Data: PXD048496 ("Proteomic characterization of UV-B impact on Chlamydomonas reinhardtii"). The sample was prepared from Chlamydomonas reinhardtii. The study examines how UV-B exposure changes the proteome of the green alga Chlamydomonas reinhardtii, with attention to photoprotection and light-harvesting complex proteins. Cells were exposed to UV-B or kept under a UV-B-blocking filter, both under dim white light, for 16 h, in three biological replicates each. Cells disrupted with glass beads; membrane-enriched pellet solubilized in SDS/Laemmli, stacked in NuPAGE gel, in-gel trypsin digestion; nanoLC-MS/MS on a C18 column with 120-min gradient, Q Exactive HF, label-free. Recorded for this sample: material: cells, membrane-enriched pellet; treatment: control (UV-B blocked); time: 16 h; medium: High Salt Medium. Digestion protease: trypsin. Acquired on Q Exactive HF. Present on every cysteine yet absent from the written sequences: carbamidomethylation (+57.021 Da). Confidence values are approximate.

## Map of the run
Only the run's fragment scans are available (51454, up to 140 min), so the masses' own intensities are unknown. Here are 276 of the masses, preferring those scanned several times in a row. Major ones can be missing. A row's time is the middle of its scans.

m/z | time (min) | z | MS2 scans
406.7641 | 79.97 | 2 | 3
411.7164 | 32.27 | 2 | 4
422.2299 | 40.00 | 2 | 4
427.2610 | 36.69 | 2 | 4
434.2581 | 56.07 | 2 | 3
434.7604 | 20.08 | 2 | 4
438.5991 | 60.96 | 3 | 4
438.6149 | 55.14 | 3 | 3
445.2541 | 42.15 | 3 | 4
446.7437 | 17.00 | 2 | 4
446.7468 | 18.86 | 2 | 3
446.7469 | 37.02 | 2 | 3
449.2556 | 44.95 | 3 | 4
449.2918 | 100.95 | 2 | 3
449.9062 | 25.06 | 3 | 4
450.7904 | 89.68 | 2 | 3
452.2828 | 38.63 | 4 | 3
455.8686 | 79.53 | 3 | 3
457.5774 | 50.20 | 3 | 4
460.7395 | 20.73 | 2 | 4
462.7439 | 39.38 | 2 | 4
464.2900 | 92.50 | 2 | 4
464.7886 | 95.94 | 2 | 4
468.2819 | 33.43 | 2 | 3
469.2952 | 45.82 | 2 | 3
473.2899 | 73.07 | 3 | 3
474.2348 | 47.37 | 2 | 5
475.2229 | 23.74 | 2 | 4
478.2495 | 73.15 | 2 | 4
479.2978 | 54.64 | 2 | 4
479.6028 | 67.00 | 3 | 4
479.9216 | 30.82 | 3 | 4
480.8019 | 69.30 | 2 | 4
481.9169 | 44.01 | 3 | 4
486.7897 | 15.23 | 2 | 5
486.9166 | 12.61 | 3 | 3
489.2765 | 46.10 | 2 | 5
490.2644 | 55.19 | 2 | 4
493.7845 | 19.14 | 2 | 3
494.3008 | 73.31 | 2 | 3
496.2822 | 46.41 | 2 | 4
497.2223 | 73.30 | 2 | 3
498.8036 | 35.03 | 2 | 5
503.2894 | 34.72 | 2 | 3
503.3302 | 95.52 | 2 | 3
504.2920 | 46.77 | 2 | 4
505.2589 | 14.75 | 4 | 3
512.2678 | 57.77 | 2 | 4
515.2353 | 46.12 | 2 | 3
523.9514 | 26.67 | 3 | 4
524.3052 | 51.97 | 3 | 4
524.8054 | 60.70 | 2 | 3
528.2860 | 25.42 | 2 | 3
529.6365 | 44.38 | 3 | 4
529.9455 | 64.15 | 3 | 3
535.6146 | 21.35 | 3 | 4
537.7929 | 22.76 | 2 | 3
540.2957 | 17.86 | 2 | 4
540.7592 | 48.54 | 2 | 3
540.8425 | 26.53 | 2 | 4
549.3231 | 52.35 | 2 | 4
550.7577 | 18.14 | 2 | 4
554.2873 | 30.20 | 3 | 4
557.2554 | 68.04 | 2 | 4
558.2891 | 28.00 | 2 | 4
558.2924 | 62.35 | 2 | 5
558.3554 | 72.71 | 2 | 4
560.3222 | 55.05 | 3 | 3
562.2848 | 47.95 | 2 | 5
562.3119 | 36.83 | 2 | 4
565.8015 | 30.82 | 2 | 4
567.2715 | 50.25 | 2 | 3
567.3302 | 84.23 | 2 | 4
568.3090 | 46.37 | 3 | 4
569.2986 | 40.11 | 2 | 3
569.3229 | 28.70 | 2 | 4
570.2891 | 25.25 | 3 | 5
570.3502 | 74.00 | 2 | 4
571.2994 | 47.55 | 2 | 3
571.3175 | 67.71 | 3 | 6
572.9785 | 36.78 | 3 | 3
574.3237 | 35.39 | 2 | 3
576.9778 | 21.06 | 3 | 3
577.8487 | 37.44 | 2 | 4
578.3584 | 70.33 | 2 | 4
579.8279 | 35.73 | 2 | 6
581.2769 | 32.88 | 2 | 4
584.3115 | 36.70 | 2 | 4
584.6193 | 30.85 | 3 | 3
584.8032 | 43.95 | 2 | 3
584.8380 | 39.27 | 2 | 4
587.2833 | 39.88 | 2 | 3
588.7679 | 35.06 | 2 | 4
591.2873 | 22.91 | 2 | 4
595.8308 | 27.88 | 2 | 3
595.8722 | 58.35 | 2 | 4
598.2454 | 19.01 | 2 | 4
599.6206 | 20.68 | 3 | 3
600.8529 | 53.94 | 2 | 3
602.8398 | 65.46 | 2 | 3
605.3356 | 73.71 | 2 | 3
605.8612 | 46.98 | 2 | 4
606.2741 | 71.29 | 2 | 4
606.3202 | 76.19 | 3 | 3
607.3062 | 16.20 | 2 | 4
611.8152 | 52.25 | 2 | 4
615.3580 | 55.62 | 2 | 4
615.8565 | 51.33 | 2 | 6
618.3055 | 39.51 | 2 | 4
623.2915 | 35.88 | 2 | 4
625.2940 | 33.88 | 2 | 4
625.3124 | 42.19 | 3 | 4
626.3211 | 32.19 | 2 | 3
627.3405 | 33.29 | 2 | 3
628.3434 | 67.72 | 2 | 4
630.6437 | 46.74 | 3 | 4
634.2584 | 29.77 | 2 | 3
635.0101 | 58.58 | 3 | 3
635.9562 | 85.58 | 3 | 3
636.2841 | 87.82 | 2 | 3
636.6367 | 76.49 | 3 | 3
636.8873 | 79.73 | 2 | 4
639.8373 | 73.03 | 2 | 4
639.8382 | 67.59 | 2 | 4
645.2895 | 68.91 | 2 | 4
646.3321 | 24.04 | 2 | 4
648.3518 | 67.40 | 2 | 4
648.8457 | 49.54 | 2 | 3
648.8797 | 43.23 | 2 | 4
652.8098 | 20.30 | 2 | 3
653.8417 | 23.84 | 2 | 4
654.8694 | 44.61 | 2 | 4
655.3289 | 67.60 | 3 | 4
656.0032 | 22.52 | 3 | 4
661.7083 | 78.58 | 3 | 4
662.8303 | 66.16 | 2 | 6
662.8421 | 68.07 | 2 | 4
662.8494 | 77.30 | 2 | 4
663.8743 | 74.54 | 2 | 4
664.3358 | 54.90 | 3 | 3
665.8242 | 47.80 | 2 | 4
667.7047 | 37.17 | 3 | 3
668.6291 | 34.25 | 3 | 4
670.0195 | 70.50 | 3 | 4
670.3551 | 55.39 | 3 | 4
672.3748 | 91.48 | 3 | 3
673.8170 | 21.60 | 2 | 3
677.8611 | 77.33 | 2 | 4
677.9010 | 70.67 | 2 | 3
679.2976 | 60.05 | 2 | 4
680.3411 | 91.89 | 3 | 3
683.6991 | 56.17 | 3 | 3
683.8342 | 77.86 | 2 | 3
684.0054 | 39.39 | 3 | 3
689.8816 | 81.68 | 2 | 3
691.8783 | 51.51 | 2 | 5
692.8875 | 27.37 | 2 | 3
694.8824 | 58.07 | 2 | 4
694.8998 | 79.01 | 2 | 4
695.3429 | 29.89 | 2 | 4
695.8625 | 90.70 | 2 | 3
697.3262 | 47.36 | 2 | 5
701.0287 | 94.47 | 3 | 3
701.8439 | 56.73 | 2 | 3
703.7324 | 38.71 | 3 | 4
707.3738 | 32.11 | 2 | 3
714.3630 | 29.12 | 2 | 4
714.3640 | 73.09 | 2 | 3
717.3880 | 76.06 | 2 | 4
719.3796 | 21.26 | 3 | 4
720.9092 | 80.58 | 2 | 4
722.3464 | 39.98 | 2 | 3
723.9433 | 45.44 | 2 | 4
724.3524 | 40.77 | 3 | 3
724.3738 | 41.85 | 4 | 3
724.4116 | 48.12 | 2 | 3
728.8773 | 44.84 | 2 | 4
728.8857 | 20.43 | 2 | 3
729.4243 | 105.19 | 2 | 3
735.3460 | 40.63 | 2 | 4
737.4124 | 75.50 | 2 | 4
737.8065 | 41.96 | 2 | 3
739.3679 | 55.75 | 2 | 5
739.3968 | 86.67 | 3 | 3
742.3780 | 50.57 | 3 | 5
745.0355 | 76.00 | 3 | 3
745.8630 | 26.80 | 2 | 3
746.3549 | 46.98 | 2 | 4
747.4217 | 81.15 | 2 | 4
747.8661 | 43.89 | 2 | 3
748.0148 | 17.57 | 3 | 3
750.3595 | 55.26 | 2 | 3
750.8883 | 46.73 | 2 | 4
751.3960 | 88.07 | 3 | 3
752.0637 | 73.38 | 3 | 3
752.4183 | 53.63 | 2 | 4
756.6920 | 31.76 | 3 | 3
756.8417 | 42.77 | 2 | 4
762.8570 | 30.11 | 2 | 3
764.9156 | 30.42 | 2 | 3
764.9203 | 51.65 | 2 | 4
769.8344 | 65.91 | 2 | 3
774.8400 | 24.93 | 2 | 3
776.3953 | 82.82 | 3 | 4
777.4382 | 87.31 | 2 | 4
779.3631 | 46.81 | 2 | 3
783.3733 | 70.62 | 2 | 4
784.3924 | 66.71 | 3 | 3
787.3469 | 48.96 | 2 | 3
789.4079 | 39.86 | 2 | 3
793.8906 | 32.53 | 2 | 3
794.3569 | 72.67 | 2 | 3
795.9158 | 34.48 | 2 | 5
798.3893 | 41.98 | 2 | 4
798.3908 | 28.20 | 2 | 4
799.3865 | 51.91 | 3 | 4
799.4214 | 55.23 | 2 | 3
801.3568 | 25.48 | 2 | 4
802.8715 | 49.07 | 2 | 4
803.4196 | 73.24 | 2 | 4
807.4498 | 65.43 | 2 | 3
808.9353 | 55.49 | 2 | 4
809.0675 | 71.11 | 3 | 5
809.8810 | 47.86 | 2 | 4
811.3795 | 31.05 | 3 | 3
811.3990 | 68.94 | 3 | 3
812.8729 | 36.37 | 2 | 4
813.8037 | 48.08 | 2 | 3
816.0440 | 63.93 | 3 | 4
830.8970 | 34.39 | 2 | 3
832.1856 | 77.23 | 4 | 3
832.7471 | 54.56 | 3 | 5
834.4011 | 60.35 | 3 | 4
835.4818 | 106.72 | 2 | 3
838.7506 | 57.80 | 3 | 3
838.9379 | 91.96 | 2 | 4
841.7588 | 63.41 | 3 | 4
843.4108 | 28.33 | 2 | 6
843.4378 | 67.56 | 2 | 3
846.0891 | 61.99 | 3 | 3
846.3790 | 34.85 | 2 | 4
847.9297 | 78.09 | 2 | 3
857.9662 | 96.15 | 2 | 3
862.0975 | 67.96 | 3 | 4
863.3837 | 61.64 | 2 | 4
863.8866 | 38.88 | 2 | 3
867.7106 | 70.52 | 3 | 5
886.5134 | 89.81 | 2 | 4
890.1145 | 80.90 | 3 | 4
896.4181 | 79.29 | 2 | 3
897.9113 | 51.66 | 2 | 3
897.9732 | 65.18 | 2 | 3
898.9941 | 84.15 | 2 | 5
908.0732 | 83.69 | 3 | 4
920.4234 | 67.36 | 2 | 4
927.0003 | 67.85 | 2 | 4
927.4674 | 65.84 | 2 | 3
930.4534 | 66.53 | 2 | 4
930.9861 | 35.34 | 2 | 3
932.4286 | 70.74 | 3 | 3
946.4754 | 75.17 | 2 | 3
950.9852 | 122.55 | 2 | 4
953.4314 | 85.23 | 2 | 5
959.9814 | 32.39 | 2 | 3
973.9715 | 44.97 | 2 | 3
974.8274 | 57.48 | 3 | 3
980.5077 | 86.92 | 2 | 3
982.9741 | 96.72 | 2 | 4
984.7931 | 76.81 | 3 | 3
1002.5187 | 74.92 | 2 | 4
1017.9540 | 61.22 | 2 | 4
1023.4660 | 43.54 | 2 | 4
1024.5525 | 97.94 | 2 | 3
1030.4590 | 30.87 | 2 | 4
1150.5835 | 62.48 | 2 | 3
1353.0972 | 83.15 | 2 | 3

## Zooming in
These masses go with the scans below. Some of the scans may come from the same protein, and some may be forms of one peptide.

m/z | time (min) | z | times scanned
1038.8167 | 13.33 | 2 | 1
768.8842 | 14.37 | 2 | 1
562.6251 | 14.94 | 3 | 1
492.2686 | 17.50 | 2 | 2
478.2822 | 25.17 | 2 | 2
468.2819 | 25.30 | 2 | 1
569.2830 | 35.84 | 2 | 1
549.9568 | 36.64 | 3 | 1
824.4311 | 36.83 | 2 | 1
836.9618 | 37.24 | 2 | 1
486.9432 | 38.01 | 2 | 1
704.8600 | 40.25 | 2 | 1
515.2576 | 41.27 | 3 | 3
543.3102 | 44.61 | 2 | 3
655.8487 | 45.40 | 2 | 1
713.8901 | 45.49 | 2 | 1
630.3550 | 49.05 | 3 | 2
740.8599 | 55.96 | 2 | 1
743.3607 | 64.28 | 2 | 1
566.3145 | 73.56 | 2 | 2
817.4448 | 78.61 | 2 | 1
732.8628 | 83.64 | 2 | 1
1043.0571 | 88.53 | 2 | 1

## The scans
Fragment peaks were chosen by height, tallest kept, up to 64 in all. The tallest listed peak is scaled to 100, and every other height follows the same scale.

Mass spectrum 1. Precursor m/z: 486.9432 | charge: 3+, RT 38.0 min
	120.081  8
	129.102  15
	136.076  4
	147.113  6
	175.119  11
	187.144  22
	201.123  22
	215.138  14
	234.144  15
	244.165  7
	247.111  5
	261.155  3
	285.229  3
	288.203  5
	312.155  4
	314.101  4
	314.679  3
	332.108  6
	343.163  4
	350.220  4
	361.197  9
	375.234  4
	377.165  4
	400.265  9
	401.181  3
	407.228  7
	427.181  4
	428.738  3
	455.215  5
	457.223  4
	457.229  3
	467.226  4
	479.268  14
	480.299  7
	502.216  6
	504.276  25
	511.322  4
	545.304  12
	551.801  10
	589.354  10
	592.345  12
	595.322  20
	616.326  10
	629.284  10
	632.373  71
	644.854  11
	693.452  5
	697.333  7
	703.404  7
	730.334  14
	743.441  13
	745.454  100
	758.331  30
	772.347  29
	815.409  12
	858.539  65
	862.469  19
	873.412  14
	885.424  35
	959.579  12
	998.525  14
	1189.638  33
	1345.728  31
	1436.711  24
Putative peptide: LGVDDTLIKETVR, 0.99
Assigned peaks: 175.119 y1, 375.234 y3, 504.276 y4, 632.373 y5, 745.454 y6, 858.539 y7, 959.579 y8, 480.299 y8(2+), 1189.638 y10, 595.322 y10(2+), 644.854 y11(2+), 1345.728 y12, 187.144 internal TL-CO, 201.123 internal TV, 215.138 internal TL, 332.108 internal DDT

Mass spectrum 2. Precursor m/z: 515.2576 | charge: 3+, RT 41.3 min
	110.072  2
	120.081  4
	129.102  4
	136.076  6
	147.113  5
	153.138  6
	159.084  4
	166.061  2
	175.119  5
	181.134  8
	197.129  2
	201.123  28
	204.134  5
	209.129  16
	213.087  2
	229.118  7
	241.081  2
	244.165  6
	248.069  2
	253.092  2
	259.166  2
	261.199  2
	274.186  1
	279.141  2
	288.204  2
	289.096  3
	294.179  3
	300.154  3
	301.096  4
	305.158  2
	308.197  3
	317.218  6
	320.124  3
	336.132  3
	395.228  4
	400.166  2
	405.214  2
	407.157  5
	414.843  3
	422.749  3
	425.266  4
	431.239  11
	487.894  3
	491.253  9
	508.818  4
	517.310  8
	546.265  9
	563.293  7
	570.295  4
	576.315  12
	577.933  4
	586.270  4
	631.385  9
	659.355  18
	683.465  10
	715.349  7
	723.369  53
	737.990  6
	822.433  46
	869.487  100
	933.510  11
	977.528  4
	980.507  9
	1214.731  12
Putative peptide: DLASCQPLIDHFK, 0.99
Assigned peaks: 147.113 y1, 294.179 y2, 431.239 y3, 546.265 y4, 659.355 y5, 869.487 y7, 229.118 b2, 300.154 b3, 129.102 y1-H2O, 980.507 y8-NH3, 201.123 a2, 576.315 internal PLIDH, 110.072 imm. H, 120.081 imm. F

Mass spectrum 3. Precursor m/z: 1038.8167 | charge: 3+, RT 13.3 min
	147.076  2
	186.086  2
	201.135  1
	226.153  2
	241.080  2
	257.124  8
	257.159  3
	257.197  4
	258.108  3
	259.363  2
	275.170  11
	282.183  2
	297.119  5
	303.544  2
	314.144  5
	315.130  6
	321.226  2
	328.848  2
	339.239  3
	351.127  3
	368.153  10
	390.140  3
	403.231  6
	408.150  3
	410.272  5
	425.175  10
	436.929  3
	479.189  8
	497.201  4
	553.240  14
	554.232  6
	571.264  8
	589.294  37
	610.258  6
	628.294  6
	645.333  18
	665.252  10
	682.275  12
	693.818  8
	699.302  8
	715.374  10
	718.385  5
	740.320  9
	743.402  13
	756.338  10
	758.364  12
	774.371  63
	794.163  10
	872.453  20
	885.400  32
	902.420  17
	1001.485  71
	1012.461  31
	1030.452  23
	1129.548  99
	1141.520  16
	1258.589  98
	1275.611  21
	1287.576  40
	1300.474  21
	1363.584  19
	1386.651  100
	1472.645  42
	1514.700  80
Putative peptide: KPLAGFEEEQEQQQGQEQQQGQGEQKQ, 0.99
Assigned peaks: 147.076 y1, 275.170 y2, 403.231 y3, 589.294 y5, 774.371 y7, 902.420 y8, 1287.576 y11, 1472.645 y13, 226.153 b2, 339.239 b3, 410.272 b4, 743.402 b7, 872.453 b8, 1001.485 b9, 1129.548 b10, 1258.589 b11, 1386.651 b12, 693.818 b12(2+), 1514.700 b13, 257.159 y2-H2O, 885.400 y8-NH3, 1012.461 y9-H2O, 1141.520 y10-NH3, 571.264 y10-NH3(2+), 321.226 b3-H2O, 186.086 internal QG, 257.124 internal QQ, 258.108 internal EQ, 297.119 internal GQE-H2O, 314.144 internal QQG, 315.130 internal GQE

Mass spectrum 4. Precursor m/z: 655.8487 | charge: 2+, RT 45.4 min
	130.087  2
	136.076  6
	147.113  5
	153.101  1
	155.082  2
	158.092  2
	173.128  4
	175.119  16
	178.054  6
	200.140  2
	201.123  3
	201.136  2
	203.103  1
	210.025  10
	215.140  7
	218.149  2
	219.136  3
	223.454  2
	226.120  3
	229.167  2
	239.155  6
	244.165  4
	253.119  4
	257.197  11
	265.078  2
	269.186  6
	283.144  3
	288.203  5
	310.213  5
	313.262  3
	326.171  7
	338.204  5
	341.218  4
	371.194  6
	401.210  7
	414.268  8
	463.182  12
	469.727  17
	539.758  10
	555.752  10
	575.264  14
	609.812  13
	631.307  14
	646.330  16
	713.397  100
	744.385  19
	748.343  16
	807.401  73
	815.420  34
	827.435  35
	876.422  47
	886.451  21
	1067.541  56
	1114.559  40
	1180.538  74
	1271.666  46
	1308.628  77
Putative peptide: VPDLAALTEPER, 0.98
Assigned peaks: 175.119 y1, 401.210 y3, 631.307 y5, 744.385 y6, 815.420 y7, 886.451 y8, 1114.559 y10, 158.092 y1-NH3

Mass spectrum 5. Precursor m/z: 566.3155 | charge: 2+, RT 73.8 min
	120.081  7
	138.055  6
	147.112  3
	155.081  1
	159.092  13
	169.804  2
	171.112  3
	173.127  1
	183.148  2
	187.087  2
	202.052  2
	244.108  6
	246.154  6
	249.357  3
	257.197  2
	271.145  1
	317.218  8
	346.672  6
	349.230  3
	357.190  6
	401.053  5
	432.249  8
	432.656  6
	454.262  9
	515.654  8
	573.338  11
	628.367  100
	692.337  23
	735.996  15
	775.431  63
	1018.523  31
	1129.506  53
Putative peptide: LGWFPVDGLK, 0.99
Assigned peaks: 147.112 y1, 317.218 y3, 432.249 y4, 628.367 y6, 775.431 y7, 1018.523 y9, 171.112 b2, 357.190 b3, 244.108 internal GW, 120.081 imm. F, 159.092 imm. W

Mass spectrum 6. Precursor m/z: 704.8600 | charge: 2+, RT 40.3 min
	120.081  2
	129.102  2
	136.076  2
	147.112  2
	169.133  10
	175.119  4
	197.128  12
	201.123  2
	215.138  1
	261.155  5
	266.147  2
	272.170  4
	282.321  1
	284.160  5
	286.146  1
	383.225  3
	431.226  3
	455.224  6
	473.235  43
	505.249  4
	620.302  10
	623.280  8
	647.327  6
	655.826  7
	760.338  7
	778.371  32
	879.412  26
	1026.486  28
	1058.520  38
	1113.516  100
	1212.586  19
Putative peptide: VPVSFTGTFPDGGK, 0.99
Assigned peaks: 147.112 y1, 261.155 y3, 473.235 y5, 620.302 y6, 778.371 y8, 879.412 y9, 1026.486 y10, 1113.516 y11, 1212.586 y12, 197.128 b2, 383.225 b4, 129.102 y1-H2O, 455.224 y5-H2O, 169.133 a2, 266.147 internal PVS-H2O, 284.160 internal PVS, 431.226 internal PVSF, 120.081 imm. F

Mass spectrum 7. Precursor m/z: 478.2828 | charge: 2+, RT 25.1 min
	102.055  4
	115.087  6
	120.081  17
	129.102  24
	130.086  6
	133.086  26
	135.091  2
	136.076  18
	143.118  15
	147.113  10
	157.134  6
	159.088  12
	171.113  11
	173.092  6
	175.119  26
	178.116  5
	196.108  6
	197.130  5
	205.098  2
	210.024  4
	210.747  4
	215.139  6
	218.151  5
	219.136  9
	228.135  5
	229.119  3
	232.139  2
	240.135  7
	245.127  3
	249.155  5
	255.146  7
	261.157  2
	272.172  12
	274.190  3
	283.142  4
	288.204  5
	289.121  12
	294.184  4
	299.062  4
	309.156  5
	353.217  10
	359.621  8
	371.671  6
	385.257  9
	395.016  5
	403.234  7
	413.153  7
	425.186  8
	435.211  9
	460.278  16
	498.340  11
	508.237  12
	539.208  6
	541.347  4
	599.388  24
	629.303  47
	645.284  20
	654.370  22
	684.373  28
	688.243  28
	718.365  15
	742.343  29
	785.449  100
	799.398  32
Putative peptide: AVADTLLPR, 0.99
Assigned peaks: 175.119 y1, 272.172 y2, 385.257 y3, 498.340 y4, 599.388 y5, 785.449 y7, 171.113 b2, 255.146 y2-NH3, 143.118 a2

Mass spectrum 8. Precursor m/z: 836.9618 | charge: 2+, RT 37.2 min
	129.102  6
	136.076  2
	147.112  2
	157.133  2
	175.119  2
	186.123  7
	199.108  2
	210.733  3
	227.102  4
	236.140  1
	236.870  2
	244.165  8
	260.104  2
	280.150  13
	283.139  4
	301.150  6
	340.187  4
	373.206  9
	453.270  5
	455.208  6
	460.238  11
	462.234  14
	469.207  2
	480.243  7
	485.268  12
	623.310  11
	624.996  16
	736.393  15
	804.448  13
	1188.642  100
Putative peptide: ALGKDPEIILYSPEK, 0.90
Assigned peaks: 147.112 y1, 373.206 y3, 460.238 y4, 623.310 y5, 736.393 y6, 1188.642 y10, 485.268 b5, 129.102 y1-H2O, 157.133 a2, 186.123 internal GK, 199.108 internal PE-CO, 227.102 internal PE, 301.150 internal GKD, 340.187 internal PEI, 453.270 internal PEII, 136.076 imm. Y

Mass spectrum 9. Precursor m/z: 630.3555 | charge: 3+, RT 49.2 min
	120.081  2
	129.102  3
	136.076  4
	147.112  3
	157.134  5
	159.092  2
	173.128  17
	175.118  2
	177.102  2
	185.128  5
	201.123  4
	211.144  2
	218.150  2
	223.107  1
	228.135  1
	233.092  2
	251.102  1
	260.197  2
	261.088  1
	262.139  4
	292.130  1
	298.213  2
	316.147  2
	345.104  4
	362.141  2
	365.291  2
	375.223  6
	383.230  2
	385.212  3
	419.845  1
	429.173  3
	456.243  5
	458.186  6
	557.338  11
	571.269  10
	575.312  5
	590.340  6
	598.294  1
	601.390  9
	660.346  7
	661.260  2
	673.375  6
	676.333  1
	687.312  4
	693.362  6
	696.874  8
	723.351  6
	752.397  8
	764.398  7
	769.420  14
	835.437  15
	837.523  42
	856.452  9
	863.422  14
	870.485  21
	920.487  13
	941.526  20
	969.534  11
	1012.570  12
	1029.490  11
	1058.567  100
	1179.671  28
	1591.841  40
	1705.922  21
Putative peptide: ALLAQATAHAAPIVDEVAK, 0.99
Assigned peaks: 147.112 y1, 218.150 y2, 660.346 y6, 870.485 y8, 941.526 y9, 1012.570 y10, 575.312 y11(2+), 696.874 y14(2+), 1591.841 y16, 185.128 b2, 298.213 b3, 129.102 y1-H2O, 201.123 y2-NH3, 752.397 y15-NH3(2+), 157.134 a2

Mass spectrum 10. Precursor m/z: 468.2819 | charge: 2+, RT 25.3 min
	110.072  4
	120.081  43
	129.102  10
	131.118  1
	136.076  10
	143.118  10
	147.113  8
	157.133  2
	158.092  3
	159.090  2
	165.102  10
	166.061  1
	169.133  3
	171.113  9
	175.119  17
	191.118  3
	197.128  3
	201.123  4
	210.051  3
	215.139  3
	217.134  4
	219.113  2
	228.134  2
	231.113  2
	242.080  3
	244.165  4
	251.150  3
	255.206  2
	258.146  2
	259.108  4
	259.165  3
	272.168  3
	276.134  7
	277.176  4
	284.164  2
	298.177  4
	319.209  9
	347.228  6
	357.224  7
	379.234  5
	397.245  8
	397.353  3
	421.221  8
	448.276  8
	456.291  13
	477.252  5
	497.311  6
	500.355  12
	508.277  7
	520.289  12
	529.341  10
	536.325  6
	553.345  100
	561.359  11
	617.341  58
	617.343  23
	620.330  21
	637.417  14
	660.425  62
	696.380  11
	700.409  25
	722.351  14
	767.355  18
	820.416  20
Putative peptide: FQVLTTVK, 0.98
Assigned peaks: 147.113 y1, 347.228 y3, 448.276 y4, 561.359 y5, 660.425 y6, 276.134 b2, 129.102 y1-H2O, 259.108 b2-NH3, 120.081 imm. F

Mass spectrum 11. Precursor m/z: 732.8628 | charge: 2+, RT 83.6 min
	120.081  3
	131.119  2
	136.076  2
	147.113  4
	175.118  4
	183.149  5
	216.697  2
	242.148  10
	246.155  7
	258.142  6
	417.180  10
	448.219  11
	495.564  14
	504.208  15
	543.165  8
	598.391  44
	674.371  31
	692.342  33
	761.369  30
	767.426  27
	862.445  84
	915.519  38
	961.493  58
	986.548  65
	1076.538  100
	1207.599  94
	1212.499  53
Putative peptide: SGIMDVAVSMVEAR, 0.99
Assigned peaks: 175.118 y1, 246.155 y2, 692.342 y6, 862.445 y8, 1076.538 y10, 1207.599 y11, 258.142 b3, 504.208 b5, 417.180 internal GIMD

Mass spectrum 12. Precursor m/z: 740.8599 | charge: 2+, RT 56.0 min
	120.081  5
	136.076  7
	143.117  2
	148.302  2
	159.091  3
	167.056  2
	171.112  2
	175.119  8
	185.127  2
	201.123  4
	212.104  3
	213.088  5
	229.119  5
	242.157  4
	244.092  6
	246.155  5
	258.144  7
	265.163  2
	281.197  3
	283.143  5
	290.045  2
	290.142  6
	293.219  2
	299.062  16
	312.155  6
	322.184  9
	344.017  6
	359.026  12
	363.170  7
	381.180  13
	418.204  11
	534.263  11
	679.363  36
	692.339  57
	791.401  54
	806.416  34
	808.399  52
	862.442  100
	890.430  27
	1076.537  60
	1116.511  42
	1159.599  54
Compared with scan 11, this peptide measures about 15.99 Da heavier. The peaks in common include scan 11's b3, y1, y2, y6, y8 and y10.
Putative peptide: SGIM[Oxidation]DVAVSMVEAR, 0.99
Assigned peaks: 175.119 y1, 246.155 y2, 692.339 y6, 791.401 y7, 862.442 y8, 1076.537 y10, 258.144 b3, 143.117 internal GI-CO, 171.112 internal GI, 201.123 internal VE-CO, 229.119 internal VE

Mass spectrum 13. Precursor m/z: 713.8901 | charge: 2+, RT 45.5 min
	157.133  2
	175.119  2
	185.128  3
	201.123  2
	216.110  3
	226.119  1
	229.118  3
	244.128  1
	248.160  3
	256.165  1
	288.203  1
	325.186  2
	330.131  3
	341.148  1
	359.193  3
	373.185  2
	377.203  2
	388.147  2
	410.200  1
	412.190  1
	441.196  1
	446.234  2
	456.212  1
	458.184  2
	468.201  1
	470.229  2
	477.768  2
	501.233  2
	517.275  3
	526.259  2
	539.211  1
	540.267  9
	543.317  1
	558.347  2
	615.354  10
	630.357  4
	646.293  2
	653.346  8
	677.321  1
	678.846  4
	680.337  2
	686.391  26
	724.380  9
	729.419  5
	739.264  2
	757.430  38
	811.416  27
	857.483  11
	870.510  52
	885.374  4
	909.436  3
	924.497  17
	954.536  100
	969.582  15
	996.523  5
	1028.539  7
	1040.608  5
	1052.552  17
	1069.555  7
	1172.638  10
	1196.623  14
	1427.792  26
Putative peptide: LAATDPGAVLAAAER isolated at M+1, 0.90
Assigned peaks: 175.119 y1, 446.234 y4, 517.275 y5, 630.357 y6, 729.419 y7, 857.483 y9, 954.536 y10, 477.768 y10(2+), 1069.555 y11, 185.128 b2, 256.165 b3, 157.133 a2, 226.119 internal PGA, 244.128 internal AAT, 325.186 internal PGAV, 341.148 internal DPGA
Further peaks fit a co-eluting peptide: LDGSGALSALYETK (2+), giving 229.118 b2, 248.160 y2, 377.203 y3, 501.233 b6, 540.267 y4, 653.346 y5, 811.416 y7, 924.497 y8, 1196.623 y12

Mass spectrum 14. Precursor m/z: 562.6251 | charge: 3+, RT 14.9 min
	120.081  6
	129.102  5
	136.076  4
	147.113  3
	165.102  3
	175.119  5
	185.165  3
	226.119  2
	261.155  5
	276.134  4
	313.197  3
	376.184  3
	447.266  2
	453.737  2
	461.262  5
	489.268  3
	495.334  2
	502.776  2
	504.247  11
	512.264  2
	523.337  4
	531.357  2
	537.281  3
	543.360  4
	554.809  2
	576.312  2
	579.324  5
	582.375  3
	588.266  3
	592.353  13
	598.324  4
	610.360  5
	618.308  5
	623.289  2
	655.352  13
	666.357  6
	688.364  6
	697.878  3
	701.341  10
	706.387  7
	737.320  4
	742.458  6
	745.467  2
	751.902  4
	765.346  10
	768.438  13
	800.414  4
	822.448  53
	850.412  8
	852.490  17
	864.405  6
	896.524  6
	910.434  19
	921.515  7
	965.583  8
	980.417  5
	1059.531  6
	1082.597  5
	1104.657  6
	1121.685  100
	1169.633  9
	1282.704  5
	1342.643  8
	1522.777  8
Putative peptide: K[Formyl]RPLSPDVM[Oxidation]EIDNK, 0.45; [Formyl]-KRPLSPDVM[Oxidation]EIDNK, 0.40
The fragments leave the site open.
Assigned peaks (top candidate): 147.113 y1, 261.155 y2, 376.184 y3, 489.268 y4, 618.308 y5, 765.346 y6, 864.405 y7, 313.197 b2, 523.337 b4, 610.360 b5, 822.448 b7, 921.515 b8, 461.262 b8(2+), 800.414 y7-CH4SO, 592.353 b5-H2O, 129.102 a1, 582.375 a5

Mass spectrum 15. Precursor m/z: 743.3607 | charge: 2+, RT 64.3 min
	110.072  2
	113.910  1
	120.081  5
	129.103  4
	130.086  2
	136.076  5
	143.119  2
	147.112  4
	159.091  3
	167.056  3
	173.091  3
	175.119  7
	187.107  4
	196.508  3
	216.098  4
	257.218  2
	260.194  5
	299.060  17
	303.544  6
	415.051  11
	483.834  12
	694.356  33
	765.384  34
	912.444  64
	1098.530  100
Putative peptide: ATSQWFASVEGFR, 0.99
Assigned peaks: 175.119 y1, 694.356 y6, 765.384 y7, 912.444 y8, 1098.530 y9, 173.091 b2, 187.107 internal SV, 216.098 internal SQ, 120.081 imm. F, 159.091 imm. W

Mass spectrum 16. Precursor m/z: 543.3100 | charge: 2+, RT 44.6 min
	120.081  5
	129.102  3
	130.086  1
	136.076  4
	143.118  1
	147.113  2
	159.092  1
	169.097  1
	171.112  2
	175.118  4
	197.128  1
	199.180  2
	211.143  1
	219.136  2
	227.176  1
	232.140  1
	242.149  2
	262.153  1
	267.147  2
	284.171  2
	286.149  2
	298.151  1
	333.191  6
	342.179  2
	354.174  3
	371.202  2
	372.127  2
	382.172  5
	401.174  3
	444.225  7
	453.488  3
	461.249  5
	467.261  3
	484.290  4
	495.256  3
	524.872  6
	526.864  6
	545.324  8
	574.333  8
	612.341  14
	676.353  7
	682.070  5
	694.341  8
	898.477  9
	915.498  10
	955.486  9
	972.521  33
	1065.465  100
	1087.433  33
Putative peptide: LGGGNILQWK, 0.99
Assigned peaks: 147.113 y1, 333.191 y2, 461.249 y3, 574.333 y4, 915.498 y8, 972.521 y9, 171.112 b2, 129.102 y1-H2O, 130.086 y1-NH3, 444.225 y3-NH3, 898.477 y8-NH3, 267.147 b4-H2O, 382.172 b5-NH3, 495.256 b6-NH3, 143.118 a2, 159.092 imm. W

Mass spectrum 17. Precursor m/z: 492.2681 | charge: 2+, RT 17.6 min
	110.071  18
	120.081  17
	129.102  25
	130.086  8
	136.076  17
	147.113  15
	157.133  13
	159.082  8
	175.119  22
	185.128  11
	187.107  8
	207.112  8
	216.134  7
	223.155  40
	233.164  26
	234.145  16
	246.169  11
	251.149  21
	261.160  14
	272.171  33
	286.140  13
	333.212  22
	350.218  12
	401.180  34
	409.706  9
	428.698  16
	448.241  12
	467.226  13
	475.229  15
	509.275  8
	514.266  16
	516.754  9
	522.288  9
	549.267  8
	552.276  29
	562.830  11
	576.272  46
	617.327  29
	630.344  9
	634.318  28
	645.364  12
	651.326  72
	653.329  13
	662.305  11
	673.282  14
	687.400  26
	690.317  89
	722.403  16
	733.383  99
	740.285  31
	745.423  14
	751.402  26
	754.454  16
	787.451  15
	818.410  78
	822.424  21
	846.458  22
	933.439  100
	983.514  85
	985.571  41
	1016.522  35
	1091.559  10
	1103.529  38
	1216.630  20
Putative peptide: HIVWDVSK, 0.99
Assigned peaks: 147.113 y1, 234.145 y2, 333.212 y3, 448.241 y4, 634.318 y5, 733.383 y6, 251.149 b2, 350.218 b3, 651.326 b5, 129.102 y1-H2O, 130.086 y1-NH3, 216.134 y2-H2O, 223.155 a2, 401.180 internal VWD, 514.266 internal IVWD, 110.071 imm. H
Further peaks fit a co-eluting peptide: IFLAVDKNTGENR (3+), giving 175.119 y1, 261.160 b2, 576.272 y5, 690.317 y6, 818.410 y7, 933.439 y8, 1216.630 y11

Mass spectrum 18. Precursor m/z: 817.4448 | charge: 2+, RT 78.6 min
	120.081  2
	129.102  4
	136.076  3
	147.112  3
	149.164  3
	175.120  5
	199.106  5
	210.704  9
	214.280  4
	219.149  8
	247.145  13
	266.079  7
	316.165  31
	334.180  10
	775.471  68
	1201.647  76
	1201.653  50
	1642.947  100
Putative peptide: VFSVPEEAPFTAVLK, 0.90
Assigned peaks: 147.112 y1, 775.471 y7, 1201.647 y11, 247.145 b2, 334.180 b3, 129.102 y1-H2O, 316.165 b3-H2O, 219.149 a2, 120.081 imm. F

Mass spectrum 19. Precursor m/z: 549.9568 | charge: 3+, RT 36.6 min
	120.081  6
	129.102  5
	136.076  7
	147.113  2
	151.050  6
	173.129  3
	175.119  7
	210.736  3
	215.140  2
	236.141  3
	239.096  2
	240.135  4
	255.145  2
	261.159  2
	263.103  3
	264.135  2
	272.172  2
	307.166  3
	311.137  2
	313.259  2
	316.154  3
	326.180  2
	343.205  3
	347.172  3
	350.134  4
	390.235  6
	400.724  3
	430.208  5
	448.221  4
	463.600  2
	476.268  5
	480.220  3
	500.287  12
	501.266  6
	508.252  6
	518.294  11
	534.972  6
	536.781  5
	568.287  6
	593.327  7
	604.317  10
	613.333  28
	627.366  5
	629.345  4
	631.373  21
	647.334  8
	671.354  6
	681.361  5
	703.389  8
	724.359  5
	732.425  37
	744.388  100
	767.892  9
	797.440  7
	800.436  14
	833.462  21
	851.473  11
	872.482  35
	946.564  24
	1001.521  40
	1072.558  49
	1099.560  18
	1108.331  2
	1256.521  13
Putative peptide: LSDFLAEKPELTER, 0.99
Assigned peaks: 175.119 y1, 518.294 y4, 744.388 y6, 872.482 y7, 1072.558 y9, 536.781 y9(2+), 593.327 y10(2+), 767.892 y13(2+), 316.154 b3, 647.334 b6, 1001.521 b9, 501.266 b9(2+), 500.287 y4-H2O, 613.333 b11-H2O(2+), 173.129 a2, 215.140 internal LT, 261.159 internal FL, 263.103 internal DF, 350.134 internal SDF, 120.081 imm. F

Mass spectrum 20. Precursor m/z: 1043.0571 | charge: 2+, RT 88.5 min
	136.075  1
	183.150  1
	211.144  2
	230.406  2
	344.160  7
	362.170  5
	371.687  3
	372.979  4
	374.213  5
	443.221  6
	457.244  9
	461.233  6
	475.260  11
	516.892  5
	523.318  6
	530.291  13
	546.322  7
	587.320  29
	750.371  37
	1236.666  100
Putative peptide: LPYTVFQPLYIYGPNTAK, 0.90
Assigned peaks: 530.291 y5, 587.320 y6, 750.371 y7, 1236.666 y11, 211.144 b2, 374.213 b3, 475.260 b4, 457.244 b4-H2O, 183.150 a2, 344.160 internal PYT-H2O, 362.170 internal PYT, 136.075 imm. Y

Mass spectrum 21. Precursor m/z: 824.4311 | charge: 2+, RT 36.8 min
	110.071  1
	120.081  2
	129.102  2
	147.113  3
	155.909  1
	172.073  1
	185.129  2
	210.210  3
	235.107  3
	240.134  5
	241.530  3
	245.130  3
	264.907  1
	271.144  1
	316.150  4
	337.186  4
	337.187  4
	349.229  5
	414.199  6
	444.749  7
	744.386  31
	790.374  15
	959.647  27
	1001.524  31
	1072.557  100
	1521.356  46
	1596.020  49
Same neutral mass as scan 19, in a different charge state and at about the same time. Recurring here: scan 19's b3, b9, y6 and y9.
Putative peptide: LSDFLAEKPELTER, 0.90
Assigned peaks: 744.386 y6, 1072.557 y9, 316.150 b3, 1001.524 b9, 185.129 internal LA, 120.081 imm. F

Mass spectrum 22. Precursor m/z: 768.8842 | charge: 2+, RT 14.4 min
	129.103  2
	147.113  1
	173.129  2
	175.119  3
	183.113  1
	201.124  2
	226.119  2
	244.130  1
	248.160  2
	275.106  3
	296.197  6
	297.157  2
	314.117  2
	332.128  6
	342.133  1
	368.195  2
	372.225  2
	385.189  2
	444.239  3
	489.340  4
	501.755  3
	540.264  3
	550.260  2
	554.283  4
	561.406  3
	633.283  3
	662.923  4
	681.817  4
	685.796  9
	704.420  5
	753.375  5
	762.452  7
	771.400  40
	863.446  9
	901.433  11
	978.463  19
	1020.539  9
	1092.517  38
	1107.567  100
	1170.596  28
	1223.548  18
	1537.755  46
Putative peptide: VTIMNDGDSDKLTK, 0.99
Assigned peaks: 147.113 y1, 248.160 y2, 489.340 y4, 863.446 y8, 978.463 y9, 1092.517 y10, 1223.548 y11, 201.124 b2, 129.103 y1-H2O, 183.113 b2-H2O, 296.197 b3-H2O, 173.129 a2

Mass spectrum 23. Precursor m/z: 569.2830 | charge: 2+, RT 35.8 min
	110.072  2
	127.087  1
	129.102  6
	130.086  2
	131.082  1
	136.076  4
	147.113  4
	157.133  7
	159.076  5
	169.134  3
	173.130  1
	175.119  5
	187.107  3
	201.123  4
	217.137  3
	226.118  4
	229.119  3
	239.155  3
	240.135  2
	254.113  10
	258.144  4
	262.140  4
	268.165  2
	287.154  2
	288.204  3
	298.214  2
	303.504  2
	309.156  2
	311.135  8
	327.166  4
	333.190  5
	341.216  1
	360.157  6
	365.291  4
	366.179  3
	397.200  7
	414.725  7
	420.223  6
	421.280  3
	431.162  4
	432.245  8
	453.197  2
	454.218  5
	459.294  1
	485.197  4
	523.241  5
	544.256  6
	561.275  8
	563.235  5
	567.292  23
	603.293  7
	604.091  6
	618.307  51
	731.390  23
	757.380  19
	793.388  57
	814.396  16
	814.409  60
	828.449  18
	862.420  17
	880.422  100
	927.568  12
Putative peptide: TGVSPEFSWK, 0.99
Assigned peaks: 147.113 y1, 333.190 y2, 420.223 y3, 567.292 y4, 793.388 y6, 397.200 y6(2+), 880.422 y7, 159.076 b2, 258.144 b3, 129.102 y1-H2O, 130.086 y1-NH3, 862.420 y7-H2O, 240.135 b3-H2O, 327.166 b4-H2O, 131.082 a2

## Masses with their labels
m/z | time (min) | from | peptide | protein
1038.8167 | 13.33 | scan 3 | KPLAGFEEEQEQQQGQEQQQGQGEQKQ | Uncharacterized protein (A0A2K3CTG0)
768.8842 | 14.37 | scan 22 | VTIMNDGDSDKLTK | NAD-dependent epimerase/dehydratase domain-containing protein (A8IIK4)
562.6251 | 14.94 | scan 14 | K[Formyl]RPLSPDVM[Oxidation]EIDNK (site uncertain) | Uncharacterized protein (A8HPU2)
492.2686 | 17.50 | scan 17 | HIVWDVSK | Uncharacterized protein (A8HPU2)
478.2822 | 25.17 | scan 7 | AVADTLLPR | Uncharacterized protein (A0A2K3CTG0)
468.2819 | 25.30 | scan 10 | FQVLTTVK | isoleucine--tRNA ligase (A0A2K3CW82)
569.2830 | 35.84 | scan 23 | TGVSPEFSWK | NAD(P)-binding domain-containing protein (A0A2K3DPM9)
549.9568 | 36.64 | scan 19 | LSDFLAEKPELTER | Uncharacterized protein (A0A2K3CTG0)
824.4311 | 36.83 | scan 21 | LSDFLAEKPELTER | Uncharacterized protein (A0A2K3CTG0)
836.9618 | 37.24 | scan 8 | ALGKDPEIILYSPEK | NAD-dependent epimerase/dehydratase domain-containing protein (A8IIK4)
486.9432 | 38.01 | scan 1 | LGVDDTLIKETVR | NAD(P)-binding domain-containing protein (A0A2K3DPM9)
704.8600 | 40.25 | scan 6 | VPVSFTGTFPDGGK | NAD(P)-binding domain-containing protein (A0A2K3D1L4)
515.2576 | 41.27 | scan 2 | DLASCQPLIDHFK | NAD-dependent epimerase/dehydratase domain-containing protein (A8IIK4)
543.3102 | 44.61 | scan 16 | LGGGNILQWK | NAD(P)-binding domain-containing protein (A0A2K3DPM9)
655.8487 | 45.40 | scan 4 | VPDLAALTEPER | Uncharacterized protein (A0A2K3CTG0)
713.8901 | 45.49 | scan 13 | LAATDPGAVLAAAER isolated at M+1 | TATA-binding protein interacting (TIP20) domain-containing protein (A0A2K3DXH4)
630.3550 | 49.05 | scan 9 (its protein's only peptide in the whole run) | ALLAQATAHAAPIVDEVAK | Uncharacterized protein (A0A2K3D5A5) (rests on one peptide)
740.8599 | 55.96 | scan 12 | SGIM[Oxidation]DVAVSMVEAR | acetyl-CoA carboxytransferase (A8J646)
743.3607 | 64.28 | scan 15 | ATSQWFASVEGFR | isoleucine--tRNA ligase (A0A2K3CW82)
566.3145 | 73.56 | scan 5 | LGWFPVDGLK | Uncharacterized protein (A0A2K3CTG0)
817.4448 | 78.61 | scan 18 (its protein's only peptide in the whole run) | VFSVPEEAPFTAVLK | PR46a (rests on one peptide)
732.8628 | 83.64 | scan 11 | SGIMDVAVSMVEAR | acetyl-CoA carboxytransferase (A8J646)
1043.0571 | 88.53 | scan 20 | LPYTVFQPLYIYGPNTAK | NAD-dependent epimerase/dehydratase domain-containing protein (A8IIK4)

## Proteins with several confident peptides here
- Scans 1, 16 and 23: 3 peptides of NAD(P)-binding domain-containing protein (CHLRE_06g279850v5, A0A2K3DPM9). These scans cover residues 100-109, 155-164 and 198-210 of its 271 residues.
- Scans 2, 8, 20 and 22: 4 peptides of NAD-dependent epimerase/dehydratase domain-containing protein (CHLRE_10g440050v5, A8IIK4). These scans cover residues 61-74, 117-129, 177-194 and 266-280 of its 439 residues.
- Scans 3, 4, 5, 7, 19 and 21: 5 peptides of Uncharacterized protein (CHLRE_16g659850v5, A0A2K3CTG0). These scans cover residues 47-56, 64-75, 167-189 and 220-246 of its 246 residues.
- Scans 10 and 15: 2 peptides of isoleucine--tRNA ligase (CHLRE_16g689871v5, A0A2K3CW82). These scans cover residues 388-395 and 517-529 of its 1080 residues.
- Scans 14 and 17: 2 peptides of Uncharacterized protein (CHLRE_01g020350v5, A8HPU2). These scans cover residues 72-85 and 159-166 of its 203 residues.